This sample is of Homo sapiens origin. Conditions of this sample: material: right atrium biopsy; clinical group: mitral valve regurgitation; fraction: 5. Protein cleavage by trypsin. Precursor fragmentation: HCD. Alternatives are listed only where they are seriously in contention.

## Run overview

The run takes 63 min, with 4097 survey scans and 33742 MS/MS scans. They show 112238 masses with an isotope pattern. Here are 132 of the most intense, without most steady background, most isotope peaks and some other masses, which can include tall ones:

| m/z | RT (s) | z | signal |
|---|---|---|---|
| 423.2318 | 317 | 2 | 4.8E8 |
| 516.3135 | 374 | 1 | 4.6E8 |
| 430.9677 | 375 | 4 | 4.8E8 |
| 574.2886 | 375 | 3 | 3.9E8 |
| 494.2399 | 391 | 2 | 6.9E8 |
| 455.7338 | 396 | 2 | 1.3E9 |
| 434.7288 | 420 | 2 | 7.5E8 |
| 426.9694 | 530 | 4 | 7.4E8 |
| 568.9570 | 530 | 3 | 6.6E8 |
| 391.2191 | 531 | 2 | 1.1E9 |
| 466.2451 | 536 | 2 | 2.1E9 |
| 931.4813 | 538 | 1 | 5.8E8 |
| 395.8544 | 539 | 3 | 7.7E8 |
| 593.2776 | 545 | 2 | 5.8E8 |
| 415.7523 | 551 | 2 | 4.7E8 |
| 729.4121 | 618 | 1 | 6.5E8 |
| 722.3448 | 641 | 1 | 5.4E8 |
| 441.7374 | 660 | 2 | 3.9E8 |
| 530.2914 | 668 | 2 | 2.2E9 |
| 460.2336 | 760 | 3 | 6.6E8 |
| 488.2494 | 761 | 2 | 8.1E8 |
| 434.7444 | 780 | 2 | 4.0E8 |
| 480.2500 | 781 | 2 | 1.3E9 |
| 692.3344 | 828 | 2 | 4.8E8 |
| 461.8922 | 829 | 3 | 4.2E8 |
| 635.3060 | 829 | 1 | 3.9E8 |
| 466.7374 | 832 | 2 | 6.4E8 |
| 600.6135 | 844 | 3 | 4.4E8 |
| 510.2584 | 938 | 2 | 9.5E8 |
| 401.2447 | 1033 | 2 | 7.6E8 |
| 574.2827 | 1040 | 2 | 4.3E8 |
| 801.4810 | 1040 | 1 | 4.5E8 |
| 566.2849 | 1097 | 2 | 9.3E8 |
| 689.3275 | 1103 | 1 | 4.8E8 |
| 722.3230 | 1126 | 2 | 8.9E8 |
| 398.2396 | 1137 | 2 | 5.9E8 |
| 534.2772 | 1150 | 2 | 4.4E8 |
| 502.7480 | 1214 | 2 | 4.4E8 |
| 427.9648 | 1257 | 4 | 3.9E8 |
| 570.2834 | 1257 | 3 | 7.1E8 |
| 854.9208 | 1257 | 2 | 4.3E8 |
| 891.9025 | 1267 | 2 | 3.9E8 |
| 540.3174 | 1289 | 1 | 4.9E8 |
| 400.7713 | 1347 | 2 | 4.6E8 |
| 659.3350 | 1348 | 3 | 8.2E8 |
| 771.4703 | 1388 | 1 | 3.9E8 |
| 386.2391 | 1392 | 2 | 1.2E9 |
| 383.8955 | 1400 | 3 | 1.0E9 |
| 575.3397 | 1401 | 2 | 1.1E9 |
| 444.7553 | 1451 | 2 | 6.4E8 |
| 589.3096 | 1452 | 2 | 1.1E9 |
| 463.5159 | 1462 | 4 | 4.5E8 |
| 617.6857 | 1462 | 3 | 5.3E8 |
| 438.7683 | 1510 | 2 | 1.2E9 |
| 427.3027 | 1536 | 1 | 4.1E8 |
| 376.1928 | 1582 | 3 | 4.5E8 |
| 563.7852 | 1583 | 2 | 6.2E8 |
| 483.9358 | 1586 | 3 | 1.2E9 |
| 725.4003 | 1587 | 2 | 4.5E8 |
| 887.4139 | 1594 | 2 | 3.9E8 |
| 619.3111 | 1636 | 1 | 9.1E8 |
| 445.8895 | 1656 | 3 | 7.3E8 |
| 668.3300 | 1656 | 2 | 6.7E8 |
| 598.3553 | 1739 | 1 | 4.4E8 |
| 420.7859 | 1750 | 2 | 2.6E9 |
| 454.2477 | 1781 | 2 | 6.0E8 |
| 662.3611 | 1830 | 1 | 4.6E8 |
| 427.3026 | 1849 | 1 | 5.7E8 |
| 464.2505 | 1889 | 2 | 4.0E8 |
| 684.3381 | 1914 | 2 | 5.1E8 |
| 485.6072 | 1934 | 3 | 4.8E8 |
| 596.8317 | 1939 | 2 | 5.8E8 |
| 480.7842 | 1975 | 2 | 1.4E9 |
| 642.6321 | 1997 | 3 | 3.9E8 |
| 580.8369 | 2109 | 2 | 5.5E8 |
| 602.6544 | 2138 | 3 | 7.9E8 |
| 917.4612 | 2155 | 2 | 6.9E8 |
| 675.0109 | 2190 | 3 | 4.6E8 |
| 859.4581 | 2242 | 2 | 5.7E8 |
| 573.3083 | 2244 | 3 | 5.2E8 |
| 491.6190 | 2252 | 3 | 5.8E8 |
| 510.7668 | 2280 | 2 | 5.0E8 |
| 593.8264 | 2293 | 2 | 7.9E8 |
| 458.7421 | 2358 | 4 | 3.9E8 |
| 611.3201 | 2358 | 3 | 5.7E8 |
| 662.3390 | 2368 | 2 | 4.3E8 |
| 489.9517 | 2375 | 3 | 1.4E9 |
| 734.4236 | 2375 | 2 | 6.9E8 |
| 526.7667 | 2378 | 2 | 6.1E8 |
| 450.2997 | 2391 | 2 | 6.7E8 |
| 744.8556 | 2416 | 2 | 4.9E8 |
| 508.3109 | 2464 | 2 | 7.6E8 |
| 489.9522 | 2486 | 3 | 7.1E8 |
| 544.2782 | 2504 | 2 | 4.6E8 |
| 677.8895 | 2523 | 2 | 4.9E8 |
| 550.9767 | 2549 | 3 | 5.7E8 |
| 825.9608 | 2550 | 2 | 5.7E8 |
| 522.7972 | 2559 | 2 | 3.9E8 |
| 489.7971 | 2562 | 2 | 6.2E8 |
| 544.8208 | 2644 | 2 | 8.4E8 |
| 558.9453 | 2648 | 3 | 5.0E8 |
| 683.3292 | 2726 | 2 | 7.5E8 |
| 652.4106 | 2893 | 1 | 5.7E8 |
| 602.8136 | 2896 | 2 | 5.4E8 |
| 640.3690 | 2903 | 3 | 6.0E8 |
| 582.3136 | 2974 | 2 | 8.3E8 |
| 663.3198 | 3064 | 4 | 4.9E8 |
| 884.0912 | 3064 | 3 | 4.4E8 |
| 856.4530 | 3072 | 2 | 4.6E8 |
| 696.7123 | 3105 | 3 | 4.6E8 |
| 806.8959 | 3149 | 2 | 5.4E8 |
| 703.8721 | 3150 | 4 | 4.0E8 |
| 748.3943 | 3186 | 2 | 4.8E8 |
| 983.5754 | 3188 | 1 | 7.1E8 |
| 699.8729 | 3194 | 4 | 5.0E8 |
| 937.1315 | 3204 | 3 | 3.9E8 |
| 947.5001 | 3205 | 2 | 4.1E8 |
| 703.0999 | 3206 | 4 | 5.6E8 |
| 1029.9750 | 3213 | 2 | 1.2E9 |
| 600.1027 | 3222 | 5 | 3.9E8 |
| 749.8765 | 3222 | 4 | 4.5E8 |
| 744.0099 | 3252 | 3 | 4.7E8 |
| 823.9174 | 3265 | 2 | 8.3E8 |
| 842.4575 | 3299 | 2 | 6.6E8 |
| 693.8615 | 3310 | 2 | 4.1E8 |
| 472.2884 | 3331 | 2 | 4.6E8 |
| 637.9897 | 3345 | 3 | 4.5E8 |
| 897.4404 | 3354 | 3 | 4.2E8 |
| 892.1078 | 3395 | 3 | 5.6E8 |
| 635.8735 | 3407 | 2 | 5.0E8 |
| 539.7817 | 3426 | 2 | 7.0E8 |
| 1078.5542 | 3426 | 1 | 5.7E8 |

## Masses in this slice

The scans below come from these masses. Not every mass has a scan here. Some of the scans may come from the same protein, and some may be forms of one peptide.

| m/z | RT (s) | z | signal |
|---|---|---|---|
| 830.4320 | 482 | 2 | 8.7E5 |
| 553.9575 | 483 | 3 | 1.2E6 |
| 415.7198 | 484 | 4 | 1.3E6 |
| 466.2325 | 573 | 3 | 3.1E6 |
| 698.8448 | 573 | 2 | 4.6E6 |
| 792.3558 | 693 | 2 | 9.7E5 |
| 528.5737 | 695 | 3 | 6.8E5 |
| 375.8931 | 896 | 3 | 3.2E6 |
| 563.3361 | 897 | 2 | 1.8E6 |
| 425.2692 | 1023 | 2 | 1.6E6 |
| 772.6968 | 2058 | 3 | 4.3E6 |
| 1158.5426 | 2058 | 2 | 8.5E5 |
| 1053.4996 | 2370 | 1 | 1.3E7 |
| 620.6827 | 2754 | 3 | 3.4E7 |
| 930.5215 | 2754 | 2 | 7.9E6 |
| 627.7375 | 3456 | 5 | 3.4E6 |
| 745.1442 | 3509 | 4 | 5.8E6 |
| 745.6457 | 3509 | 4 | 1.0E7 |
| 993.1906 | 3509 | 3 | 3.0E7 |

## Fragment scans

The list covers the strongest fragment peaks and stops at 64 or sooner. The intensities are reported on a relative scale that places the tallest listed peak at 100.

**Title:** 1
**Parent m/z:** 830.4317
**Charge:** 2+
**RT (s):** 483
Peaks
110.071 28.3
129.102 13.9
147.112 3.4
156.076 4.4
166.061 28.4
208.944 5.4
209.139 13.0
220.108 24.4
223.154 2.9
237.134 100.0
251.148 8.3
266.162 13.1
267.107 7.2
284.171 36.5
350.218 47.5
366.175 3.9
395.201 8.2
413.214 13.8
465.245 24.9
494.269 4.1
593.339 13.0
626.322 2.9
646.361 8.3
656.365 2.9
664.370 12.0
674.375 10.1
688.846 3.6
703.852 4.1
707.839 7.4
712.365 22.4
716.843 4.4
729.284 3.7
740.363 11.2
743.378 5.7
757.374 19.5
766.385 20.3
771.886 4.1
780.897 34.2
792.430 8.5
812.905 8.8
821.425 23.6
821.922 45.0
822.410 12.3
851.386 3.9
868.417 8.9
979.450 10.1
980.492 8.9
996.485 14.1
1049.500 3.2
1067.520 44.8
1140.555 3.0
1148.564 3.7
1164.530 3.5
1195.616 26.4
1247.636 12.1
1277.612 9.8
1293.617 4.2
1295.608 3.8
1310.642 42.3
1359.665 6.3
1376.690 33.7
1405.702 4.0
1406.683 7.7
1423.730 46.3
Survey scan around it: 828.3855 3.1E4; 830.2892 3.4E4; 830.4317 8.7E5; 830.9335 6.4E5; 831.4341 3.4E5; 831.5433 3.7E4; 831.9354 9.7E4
Putative peptide: VHLDKAQQNNVEHK
Assignment confidence: 99%
Fragment matches: 110.071 is imm H; 129.102 is y1-18; 147.112 is y1; 209.139 is a2; 223.154 is internal HL-28; 237.134 is b2; 251.148 is internal HL; 266.162 is y2-18; 267.107 is internal EH; 284.171 is y2; 350.218 is b3; 366.175 is internal HLD; 395.201 is y3-18; 413.214 is y3; 465.245 is b4; 494.269 is y4-18; 593.339 is b5; 626.322 is y5; 646.361 is b6-18; 664.370 is b6; 688.846 is b12(2+); 703.852 is y12-17(2+); 712.365 is y12(2+); 740.363 is y6; 757.374 is b13(2+); 771.886 is y13-18(2+); 780.897 is y13(2+); 792.430 is b7; 821.425 is p-18(2+); 821.922 is p-17(2+); 851.386 is y7-17; 868.417 is y7; 979.450 is y8-17; 996.485 is y8; 1049.500 is y9-18; 1067.520 is y9; 1148.564 is b10; 1195.616 is y10; 1247.636 is b11; 1293.617 is y11-17; 1310.642 is y11; 1359.665 is b12-17; 1376.690 is b12; 1405.702 is y12-18; 1406.683 is y12-17; 1423.730 is y12

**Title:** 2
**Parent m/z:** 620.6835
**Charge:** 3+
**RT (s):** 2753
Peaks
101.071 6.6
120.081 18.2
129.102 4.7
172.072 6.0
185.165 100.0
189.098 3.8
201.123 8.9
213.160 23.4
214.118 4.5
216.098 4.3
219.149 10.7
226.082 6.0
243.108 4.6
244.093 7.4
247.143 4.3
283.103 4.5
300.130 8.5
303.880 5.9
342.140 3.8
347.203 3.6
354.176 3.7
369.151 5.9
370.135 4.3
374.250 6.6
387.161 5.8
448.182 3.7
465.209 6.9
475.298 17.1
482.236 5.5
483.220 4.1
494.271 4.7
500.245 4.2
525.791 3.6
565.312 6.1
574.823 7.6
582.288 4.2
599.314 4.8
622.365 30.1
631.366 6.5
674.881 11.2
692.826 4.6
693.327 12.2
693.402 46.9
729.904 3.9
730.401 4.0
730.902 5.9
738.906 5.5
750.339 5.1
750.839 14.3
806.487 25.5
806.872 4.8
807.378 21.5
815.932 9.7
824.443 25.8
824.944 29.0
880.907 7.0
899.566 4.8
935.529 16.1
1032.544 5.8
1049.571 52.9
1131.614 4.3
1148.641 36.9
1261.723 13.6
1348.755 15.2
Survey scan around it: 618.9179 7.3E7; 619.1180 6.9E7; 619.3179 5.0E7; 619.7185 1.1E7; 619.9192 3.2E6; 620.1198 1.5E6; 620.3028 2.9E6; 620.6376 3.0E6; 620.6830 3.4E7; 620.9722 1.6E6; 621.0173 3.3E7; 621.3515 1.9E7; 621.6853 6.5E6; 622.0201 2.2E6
Putative peptide: VIGNQSLVNELAFTARK
Assignment confidence: 99%
Fragment matches: 101.071 is imm Q; 120.081 is imm F; 129.102 is y1-18; 172.072 is internal GN; 185.165 is a2; 201.123 is internal SL; 213.160 is b2; 214.118 is internal VN; 216.098 is internal QS; 226.082 is internal NE-18; 243.108 is internal NQ; 244.093 is internal NE; 300.130 is internal GNQ; 347.203 is y6(2+); 374.250 is y3; 387.161 is internal GNQS; 475.298 is y4; 494.271 is b5-18; 574.823 is y10(2+); 582.288 is b6-17; 599.314 is b6; 622.365 is y5; 631.366 is y11(2+); 674.881 is y12(2+); 693.402 is y6; 729.904 is y13-18(2+); 730.401 is y13-17(2+); 730.902 is y13-17(2+) iso1; 738.906 is y13(2+); 806.487 is y7; 815.932 is y15-17(2+); 824.443 is y15(2+); 824.944 is y15(2+) iso1; 935.529 is y8; 1032.544 is y9-17; 1049.571 is y9; 1131.614 is y10-17; 1148.641 is y10; 1261.723 is y11; 1348.755 is y12

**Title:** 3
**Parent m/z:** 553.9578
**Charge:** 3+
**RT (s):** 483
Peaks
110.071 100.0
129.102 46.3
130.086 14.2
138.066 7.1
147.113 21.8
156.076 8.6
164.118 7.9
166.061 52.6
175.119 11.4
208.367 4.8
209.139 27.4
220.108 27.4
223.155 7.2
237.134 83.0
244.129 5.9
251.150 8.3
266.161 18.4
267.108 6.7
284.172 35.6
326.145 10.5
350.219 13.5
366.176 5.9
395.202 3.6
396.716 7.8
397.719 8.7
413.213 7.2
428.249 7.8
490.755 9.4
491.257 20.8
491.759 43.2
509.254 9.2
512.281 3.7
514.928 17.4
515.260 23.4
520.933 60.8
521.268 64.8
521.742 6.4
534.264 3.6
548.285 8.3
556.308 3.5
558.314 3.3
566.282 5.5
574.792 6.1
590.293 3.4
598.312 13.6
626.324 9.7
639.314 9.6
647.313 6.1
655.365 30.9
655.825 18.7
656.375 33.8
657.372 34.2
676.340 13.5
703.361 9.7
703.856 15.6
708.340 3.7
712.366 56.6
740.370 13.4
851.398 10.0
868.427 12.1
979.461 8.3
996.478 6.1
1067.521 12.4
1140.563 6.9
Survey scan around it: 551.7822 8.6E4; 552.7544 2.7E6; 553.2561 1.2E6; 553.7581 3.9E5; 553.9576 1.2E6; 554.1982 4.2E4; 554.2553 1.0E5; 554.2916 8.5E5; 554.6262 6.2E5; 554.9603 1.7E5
Same neutral mass as scan 1, in a different charge state and at about the same time. The peaks in common include that scan's y2, y3, y5, y6, y7, y8, y9 and y12(2+).
Putative peptide: VHLDKAQQNNVEHK
Assignment confidence: 99%
Fragment matches: 110.071 is imm H; 129.102 is y1-18; 130.086 is y1-17; 147.113 is y1; 209.139 is a2; 223.155 is internal HL-28; 237.134 is b2; 244.129 is internal DK; 251.150 is internal HL; 266.161 is y2-18; 267.108 is internal EH; 284.172 is y2; 350.219 is b3; 366.176 is internal HLD; 395.202 is y3-18; 413.213 is y3; 428.249 is internal LDKA; 509.254 is b9-17(2+); 512.281 is y4; 520.933 is y13(3+); 521.268 is y13(3+) iso1; 534.264 is y9(2+); 548.285 is p-17(3+); 566.282 is b10-17(2+); 574.792 is b10(2+); 598.312 is y10(2+); 626.324 is y5; 647.313 is y11-17(2+); 655.825 is y11(2+); 703.361 is y12-18(2+); 703.856 is y12-17(2+); 712.366 is y12(2+); 740.370 is y6; 851.398 is y7-17; 868.427 is y7; 979.461 is y8-17; 996.478 is y8; 1067.521 is y9

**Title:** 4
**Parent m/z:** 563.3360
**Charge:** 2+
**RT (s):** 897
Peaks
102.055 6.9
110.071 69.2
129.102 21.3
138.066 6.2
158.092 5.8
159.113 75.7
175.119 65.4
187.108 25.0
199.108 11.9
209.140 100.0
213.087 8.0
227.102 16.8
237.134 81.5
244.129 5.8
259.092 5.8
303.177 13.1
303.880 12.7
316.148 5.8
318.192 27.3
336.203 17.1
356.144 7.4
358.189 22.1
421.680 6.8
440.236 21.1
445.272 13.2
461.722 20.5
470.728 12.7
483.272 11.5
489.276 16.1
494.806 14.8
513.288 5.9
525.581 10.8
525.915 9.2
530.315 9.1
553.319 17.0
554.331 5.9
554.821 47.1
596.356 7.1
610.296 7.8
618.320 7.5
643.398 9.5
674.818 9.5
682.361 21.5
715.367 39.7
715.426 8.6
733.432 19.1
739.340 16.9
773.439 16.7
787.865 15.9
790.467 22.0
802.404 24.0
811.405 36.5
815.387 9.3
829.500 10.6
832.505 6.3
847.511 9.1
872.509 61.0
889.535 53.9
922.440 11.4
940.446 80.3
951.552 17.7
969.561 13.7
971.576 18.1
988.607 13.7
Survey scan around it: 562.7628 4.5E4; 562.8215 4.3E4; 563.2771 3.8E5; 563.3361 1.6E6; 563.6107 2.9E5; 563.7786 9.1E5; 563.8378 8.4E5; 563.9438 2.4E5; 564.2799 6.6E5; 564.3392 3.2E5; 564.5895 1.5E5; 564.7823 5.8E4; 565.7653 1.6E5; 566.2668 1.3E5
Putative peptide: HVVFIAQRR
Assignment confidence: 99%
Fragment matches: 110.071 is imm H; 158.092 is y1-17; 175.119 is y1; 209.140 is a2; 237.134 is b2; 318.192 is b3-18; 336.203 is b3; 445.272 is y7(2+); 483.272 is b4; 494.806 is y8(2+); 513.288 is y4-17; 530.315 is y4; 554.331 is p-18(2+); 554.821 is p-17(2+); 596.356 is b5; 643.398 is y5; 773.439 is y6-17; 790.467 is y6; 872.509 is y7-17; 889.535 is y7; 951.552 is b8; 971.576 is y8-17; 988.607 is y8

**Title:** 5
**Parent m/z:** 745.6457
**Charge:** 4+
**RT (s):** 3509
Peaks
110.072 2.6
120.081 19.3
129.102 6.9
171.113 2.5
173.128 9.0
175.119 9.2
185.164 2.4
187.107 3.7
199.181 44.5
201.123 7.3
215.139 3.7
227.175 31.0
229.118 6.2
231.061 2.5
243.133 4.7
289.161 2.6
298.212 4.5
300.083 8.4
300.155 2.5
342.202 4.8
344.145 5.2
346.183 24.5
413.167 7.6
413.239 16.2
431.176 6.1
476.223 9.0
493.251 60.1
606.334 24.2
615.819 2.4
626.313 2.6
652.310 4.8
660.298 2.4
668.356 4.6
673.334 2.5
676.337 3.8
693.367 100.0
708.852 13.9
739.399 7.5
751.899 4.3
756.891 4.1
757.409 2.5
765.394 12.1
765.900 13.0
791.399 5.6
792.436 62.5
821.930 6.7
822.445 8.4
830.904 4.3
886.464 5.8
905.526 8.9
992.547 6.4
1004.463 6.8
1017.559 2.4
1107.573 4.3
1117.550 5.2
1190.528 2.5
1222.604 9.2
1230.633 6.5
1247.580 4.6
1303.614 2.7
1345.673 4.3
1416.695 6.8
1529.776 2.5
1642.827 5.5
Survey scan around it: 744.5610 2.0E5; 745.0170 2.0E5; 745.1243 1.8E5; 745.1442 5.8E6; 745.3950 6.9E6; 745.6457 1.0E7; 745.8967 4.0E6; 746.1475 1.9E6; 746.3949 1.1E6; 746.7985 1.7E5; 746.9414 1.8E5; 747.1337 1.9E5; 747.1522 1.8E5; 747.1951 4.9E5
Putative peptide: LLADPTGAFGKETDLLLDDSLVSIFGNR with an M+2 precursor
Assignment confidence: 99%
Fragment matches: 120.081 is imm F; 173.128 is internal SL-28; 175.119 is y1; 187.107 is internal VS; 199.181 is a2; 201.123 is internal SL; 227.175 is b2; 229.118 is internal DL; 231.061 is internal DD; 289.161 is y2; 298.212 is b3; 300.155 is internal LAD; 342.202 is internal DLL; 344.145 is internal LDD; 346.183 is y3; 413.239 is b4; 431.176 is internal LDDS; 476.223 is y4-17; 493.251 is y4; 606.334 is y5; 668.356 is b7; 676.337 is y6-17; 693.367 is y6; 708.852 is b14(2+); 739.399 is b8; 765.394 is b15(2+); 765.900 is b15(2+) iso1; 792.436 is y7; 821.930 is b16(2+); 886.464 is b9; 905.526 is y8; 992.547 is y9; 1107.573 is y10; 1222.604 is y11; 1416.695 is b14; 1529.776 is b15

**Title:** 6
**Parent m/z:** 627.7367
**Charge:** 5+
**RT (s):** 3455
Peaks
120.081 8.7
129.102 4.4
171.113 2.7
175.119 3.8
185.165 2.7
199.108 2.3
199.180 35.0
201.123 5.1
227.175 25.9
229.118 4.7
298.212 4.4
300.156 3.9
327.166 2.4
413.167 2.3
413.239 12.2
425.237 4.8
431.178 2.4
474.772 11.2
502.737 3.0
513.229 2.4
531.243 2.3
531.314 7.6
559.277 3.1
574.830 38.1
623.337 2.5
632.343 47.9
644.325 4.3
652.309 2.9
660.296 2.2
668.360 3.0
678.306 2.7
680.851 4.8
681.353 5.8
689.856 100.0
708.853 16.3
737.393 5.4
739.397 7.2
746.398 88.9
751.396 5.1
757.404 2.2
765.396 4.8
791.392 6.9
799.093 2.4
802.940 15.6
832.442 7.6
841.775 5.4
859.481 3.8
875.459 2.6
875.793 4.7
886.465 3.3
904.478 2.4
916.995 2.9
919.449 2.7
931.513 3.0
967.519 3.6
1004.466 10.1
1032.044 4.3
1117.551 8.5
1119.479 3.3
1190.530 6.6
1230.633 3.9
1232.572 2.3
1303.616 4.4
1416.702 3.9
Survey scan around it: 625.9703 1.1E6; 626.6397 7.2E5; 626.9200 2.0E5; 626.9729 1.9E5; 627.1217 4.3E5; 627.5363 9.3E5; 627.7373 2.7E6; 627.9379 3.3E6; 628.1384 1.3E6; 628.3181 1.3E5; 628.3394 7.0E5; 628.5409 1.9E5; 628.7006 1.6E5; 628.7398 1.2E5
Putative peptide: LLADPTGAFGKETDLLLDDSLVSIFGNRR with an M+1 precursor
Assignment confidence: 99%
Fragment matches: 120.081 is imm F; 171.113 is internal PT-28; 175.119 is y1; 199.108 is internal PT; 199.180 is a2; 201.123 is internal SL; 227.175 is b2; 229.118 is internal DL; 298.212 is b3; 300.156 is internal LAD; 327.166 is internal PTGA; 413.239 is b4; 425.237 is y7(2+); 431.178 is internal LDDS; 474.772 is y8(2+); 531.314 is y9(2+); 574.830 is y10(2+); 623.337 is y11-18(2+); 632.343 is y11(2+); 668.360 is b7; 680.851 is y12-18(2+); 681.353 is y12-18(2+) iso1; 689.856 is y12(2+); 708.853 is b14(2+); 737.393 is y13-18(2+); 739.397 is b8; 746.398 is y13(2+); 765.396 is b15(2+); 799.093 is y21(3+); 802.940 is y14(2+); 832.442 is y7-17; 841.775 is y23(3+); 859.481 is y15(2+); 875.459 is y24(3+); 875.793 is y24(3+) iso1; 886.465 is b9; 916.995 is y16(2+); 931.513 is y8-17; 967.519 is y17(2+); 1032.044 is y18(2+); 1416.702 is b14

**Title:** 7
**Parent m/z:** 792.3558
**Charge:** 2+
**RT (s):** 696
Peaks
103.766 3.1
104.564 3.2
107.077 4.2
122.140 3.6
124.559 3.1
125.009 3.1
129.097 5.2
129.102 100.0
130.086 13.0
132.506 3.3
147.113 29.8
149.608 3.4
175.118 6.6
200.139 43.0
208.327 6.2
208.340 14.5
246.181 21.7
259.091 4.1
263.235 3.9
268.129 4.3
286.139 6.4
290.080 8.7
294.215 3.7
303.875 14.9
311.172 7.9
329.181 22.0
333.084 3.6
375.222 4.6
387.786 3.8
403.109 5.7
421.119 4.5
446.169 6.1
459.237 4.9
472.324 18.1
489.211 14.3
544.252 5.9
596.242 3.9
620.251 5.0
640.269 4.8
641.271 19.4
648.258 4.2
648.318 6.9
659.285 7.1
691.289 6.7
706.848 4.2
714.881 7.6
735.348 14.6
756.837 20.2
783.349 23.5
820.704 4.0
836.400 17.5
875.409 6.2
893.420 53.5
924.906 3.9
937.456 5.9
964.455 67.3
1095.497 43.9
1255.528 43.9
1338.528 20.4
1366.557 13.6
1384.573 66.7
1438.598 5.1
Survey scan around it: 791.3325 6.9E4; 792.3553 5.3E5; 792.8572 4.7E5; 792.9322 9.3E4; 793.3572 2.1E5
Putative peptide: AKEC(+57.02)MAGTSGSEEVK
Assignment confidence: 99%
Fragment matches: 129.102 is y1-18; 130.086 is y1-17; 147.113 is y1; 200.139 is b2; 246.181 is y2; 259.091 is internal EE; 290.080 is internal EC(+57.02); 311.172 is b3-18; 329.181 is b3; 375.222 is y3; 403.109 is internal EC(+57.02)M-18; 421.119 is internal EC(+57.02)M; 489.211 is b4; 596.242 is b12-18(2+); 620.251 is b5; 648.318 is y6; 691.289 is b6; 735.348 is y7; 756.837 is y14(2+); 783.349 is p-18(2+); 836.400 is y8; 875.409 is y9-18; 893.420 is y9; 964.455 is y10; 1095.497 is y11; 1255.528 is y12; 1338.528 is b13; 1366.557 is y13-18; 1384.573 is y13

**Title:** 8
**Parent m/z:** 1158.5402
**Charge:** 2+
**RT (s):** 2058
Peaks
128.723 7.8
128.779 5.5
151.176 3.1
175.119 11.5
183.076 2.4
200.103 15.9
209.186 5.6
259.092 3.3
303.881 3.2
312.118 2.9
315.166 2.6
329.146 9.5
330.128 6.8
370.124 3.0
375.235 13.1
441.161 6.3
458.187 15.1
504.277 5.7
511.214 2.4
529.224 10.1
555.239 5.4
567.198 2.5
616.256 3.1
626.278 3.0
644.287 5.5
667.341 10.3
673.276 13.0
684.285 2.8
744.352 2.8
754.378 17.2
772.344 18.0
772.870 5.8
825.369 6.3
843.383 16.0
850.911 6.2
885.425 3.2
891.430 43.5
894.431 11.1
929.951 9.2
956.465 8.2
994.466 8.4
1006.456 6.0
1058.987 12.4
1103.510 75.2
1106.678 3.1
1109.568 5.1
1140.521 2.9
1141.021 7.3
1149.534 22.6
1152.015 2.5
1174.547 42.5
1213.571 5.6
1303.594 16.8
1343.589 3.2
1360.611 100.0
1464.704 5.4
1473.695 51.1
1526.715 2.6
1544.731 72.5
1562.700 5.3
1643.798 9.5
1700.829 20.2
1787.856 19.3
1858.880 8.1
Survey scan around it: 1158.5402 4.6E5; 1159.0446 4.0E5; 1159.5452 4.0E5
Putative peptide: AQEEASGVALGEAPDHSYESLR
Assignment confidence: 99%
Fragment matches: 175.119 is y1; 183.076 is b2-17; 200.103 is b2; 259.092 is internal EE; 312.118 is b3-17; 315.166 is internal ASGV; 329.146 is b3; 330.128 is internal EEA; 375.235 is y3; 441.161 is b4-17; 458.187 is b4; 504.277 is y4; 511.214 is b5-18; 529.224 is b5; 616.256 is b6; 667.341 is y5; 673.276 is b7; 744.352 is a8; 754.378 is y6; 772.344 is b8; 772.870 is y14(2+); 825.369 is b17(2+); 843.383 is b9; 850.911 is y16(2+); 885.425 is y17-18(2+); 891.430 is y7; 894.431 is y17(2+); 929.951 is y18(2+); 956.465 is b10; 994.466 is y19(2+); 1006.456 is y8; 1058.987 is y20(2+); 1103.510 is y9; 1149.534 is p-18(2+); 1174.547 is y10; 1213.571 is b13; 1303.594 is y11; 1343.589 is y12-17; 1360.611 is y12; 1473.695 is y13; 1526.715 is y14-18; 1544.731 is y14; 1562.700 is b16; 1643.798 is y15; 1700.829 is y16; 1787.856 is y17; 1858.880 is y18

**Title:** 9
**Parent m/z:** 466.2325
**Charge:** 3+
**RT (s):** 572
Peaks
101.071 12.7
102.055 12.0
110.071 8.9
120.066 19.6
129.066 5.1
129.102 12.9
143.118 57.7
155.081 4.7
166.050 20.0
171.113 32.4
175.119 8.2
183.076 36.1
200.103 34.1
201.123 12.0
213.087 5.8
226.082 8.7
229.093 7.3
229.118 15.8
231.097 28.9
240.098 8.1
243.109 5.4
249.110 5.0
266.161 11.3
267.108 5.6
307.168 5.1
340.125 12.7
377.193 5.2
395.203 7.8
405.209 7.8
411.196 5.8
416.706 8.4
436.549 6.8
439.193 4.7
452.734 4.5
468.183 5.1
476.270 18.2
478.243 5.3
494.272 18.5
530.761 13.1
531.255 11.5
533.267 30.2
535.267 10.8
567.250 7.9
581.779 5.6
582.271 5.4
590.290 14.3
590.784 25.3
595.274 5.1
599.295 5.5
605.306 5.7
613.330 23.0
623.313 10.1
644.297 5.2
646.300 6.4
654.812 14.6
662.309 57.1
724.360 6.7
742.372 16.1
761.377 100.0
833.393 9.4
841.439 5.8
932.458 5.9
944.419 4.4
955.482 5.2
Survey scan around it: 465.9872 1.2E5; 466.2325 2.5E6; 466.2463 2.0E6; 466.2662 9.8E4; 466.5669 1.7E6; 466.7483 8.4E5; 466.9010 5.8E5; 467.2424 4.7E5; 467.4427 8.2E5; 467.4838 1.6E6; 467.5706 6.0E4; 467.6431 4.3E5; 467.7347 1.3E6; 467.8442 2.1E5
Putative peptide: AQQNNVEHKVET
Assignment confidence: 99%
Fragment matches: 101.071 is imm Q; 102.055 is y1-18; 110.071 is imm H; 120.066 is y1; 183.076 is b2-17; 200.103 is b2; 231.097 is y2-18; 249.110 is y2; 307.168 is y5(2+); 377.193 is internal EHK-18; 395.203 is internal EHK; 476.270 is y4; 478.243 is y8(2+); 494.272 is internal VEHK; 535.267 is y9(2+); 590.290 is y10-18(2+); 590.784 is y10-17(2+); 599.295 is y10(2+); 613.330 is y5; 654.812 is y11-17(2+); 724.360 is y6-18; 742.372 is y6; 841.439 is y7; 955.482 is y8

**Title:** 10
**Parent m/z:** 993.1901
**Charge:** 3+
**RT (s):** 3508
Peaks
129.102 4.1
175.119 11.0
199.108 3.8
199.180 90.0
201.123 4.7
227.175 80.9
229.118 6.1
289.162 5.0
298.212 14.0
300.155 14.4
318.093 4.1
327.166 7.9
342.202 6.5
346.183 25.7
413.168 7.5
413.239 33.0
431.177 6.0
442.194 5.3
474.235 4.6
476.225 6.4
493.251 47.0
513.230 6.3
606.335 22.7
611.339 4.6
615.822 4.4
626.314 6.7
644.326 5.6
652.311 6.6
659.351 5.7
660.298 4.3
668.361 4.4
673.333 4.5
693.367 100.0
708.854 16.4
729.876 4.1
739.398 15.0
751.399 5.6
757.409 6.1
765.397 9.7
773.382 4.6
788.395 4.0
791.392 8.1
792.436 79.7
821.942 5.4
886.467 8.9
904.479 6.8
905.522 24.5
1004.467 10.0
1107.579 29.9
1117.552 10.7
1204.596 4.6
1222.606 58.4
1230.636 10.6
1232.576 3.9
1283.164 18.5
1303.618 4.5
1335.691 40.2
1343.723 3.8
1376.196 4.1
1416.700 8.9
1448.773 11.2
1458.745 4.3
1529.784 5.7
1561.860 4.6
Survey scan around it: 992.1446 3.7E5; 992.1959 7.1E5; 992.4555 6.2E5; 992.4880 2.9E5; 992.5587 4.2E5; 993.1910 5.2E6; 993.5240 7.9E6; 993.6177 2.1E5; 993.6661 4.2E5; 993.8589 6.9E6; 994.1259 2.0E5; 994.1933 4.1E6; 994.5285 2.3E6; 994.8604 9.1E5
Putative peptide: LLADPTGAFGKETDLLLDDSLVSIFGNR
Assignment confidence: 99%
Fragment matches: 175.119 is y1; 199.108 is internal PT; 199.180 is a2; 201.123 is internal SL; 227.175 is b2; 229.118 is internal DL; 289.162 is y2; 298.212 is b3; 300.155 is internal LAD; 318.093 is internal DDS; 327.166 is internal PTGA; 342.202 is internal DLL; 346.183 is y3; 413.239 is b4; 431.177 is internal LDDS; 474.235 is internal PTGAF; 476.225 is y4-17; 493.251 is y4; 606.335 is y5; 611.339 is b6; 668.361 is b7; 693.367 is y6; 708.854 is b14(2+); 739.398 is b8; 765.397 is b15(2+); 792.436 is y7; 821.942 is b16(2+); 886.467 is b9; 905.522 is y8; 1107.579 is y10; 1204.596 is y11-18; 1222.606 is y11; 1283.164 is y24(2+); 1335.691 is y12; 1376.196 is y26(2+); 1416.700 is b14; 1448.773 is y13; 1529.784 is b15; 1561.860 is y14

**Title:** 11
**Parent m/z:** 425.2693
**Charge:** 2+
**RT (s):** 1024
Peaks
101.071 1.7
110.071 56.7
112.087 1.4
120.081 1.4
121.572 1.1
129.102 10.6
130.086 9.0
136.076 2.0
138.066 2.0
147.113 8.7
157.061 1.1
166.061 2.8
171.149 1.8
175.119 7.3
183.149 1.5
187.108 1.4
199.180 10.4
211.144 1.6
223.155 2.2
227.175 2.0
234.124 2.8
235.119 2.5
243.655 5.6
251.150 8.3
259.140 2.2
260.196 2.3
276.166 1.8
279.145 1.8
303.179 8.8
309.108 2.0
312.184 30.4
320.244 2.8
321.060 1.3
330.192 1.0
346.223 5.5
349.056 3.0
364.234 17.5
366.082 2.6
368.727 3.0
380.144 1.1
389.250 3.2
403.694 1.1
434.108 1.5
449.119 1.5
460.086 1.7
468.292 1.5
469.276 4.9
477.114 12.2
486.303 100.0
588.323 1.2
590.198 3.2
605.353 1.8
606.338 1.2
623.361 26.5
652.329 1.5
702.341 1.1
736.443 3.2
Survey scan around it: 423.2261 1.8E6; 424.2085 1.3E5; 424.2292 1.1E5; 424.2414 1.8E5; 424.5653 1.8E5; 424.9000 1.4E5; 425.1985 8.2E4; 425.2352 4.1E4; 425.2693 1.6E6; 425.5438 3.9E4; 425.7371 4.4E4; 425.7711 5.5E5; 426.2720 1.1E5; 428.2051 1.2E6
Putative peptide: ILHPLTR
Assignment confidence: 99%
Fragment matches: 110.071 is imm H; 112.087 is imm R-17; 175.119 is y1; 183.149 is internal PL-28; 199.180 is a2; 211.144 is internal PL; 223.155 is internal LH-28; 227.175 is b2; 235.119 is internal HP; 243.655 is y4(2+); 251.150 is internal LH; 259.140 is y2-17; 276.166 is y2; 303.179 is y5-18(2+); 312.184 is y5(2+); 346.223 is b3-18; 364.234 is b3; 368.727 is y6(2+); 389.250 is y3; 468.292 is y4-18; 469.276 is y4-17; 486.303 is y4; 605.353 is y5-18; 606.338 is y5-17; 623.361 is y5; 736.443 is y6

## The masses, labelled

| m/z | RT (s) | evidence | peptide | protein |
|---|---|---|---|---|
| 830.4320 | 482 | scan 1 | VHLDKAQQNNVEHK | RPS7 |
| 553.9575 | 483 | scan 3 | VHLDKAQQNNVEHK | RPS7 |
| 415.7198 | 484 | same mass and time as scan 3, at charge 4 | VHLDKAQQNNVEHK | RPS7 |
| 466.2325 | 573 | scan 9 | AQQNNVEHKVET | RPS7 |
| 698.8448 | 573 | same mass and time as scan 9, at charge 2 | AQQNNVEHKVET | RPS7 |
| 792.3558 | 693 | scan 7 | AKEC(+57.02)MAGTSGSEEVK | KTN1 |
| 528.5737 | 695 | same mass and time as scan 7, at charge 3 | AKEC(+57.02)MAGTSGSEEVK | KTN1 |
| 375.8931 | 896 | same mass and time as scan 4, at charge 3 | HVVFIAQRR | RPS7 |
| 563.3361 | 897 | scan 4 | HVVFIAQRR | RPS7 |
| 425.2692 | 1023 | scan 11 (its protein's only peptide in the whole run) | ILHPLTR | DST (rests on one peptide) |
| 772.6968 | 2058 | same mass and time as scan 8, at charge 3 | AQEEASGVALGEAPDHSYESLR | ECH1 |
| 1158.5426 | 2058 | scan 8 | AQEEASGVALGEAPDHSYESLR | ECH1 |
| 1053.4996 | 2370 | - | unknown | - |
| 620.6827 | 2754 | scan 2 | VIGNQSLVNELAFTARK | ECH1 |
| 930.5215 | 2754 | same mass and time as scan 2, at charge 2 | VIGNQSLVNELAFTARK | ECH1 |
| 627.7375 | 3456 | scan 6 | LLADPTGAFGKETDLLLDDSLVSIFGNRR with an M+1 precursor | PRDX5 |
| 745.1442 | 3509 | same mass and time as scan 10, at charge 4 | LLADPTGAFGKETDLLLDDSLVSIFGNR | PRDX5 |
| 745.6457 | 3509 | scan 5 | LLADPTGAFGKETDLLLDDSLVSIFGNR with an M+2 precursor | PRDX5 |
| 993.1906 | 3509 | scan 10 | LLADPTGAFGKETDLLLDDSLVSIFGNR | PRDX5 |

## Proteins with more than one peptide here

- Scans 1, 3, 4 and 9: 3 peptides of Small ribosomal subunit protein eS7 (RPS7, P62081). These scans cover residues 91-99 and 156-172 of its 194 residues.
- Scans 2 and 8: 2 peptides of Delta(3,5)-Delta(2,4)-dienoyl-CoA isomerase, mitochondrial (ECH1, Q13011). These scans cover residues 38-59 and 215-231 of its 328 residues.
- Scans 5, 6 and 10: 2 peptides of Peroxiredoxin-5, mitochondrial (PRDX5, P30044). These scans cover residues 149-177 of its 214 residues.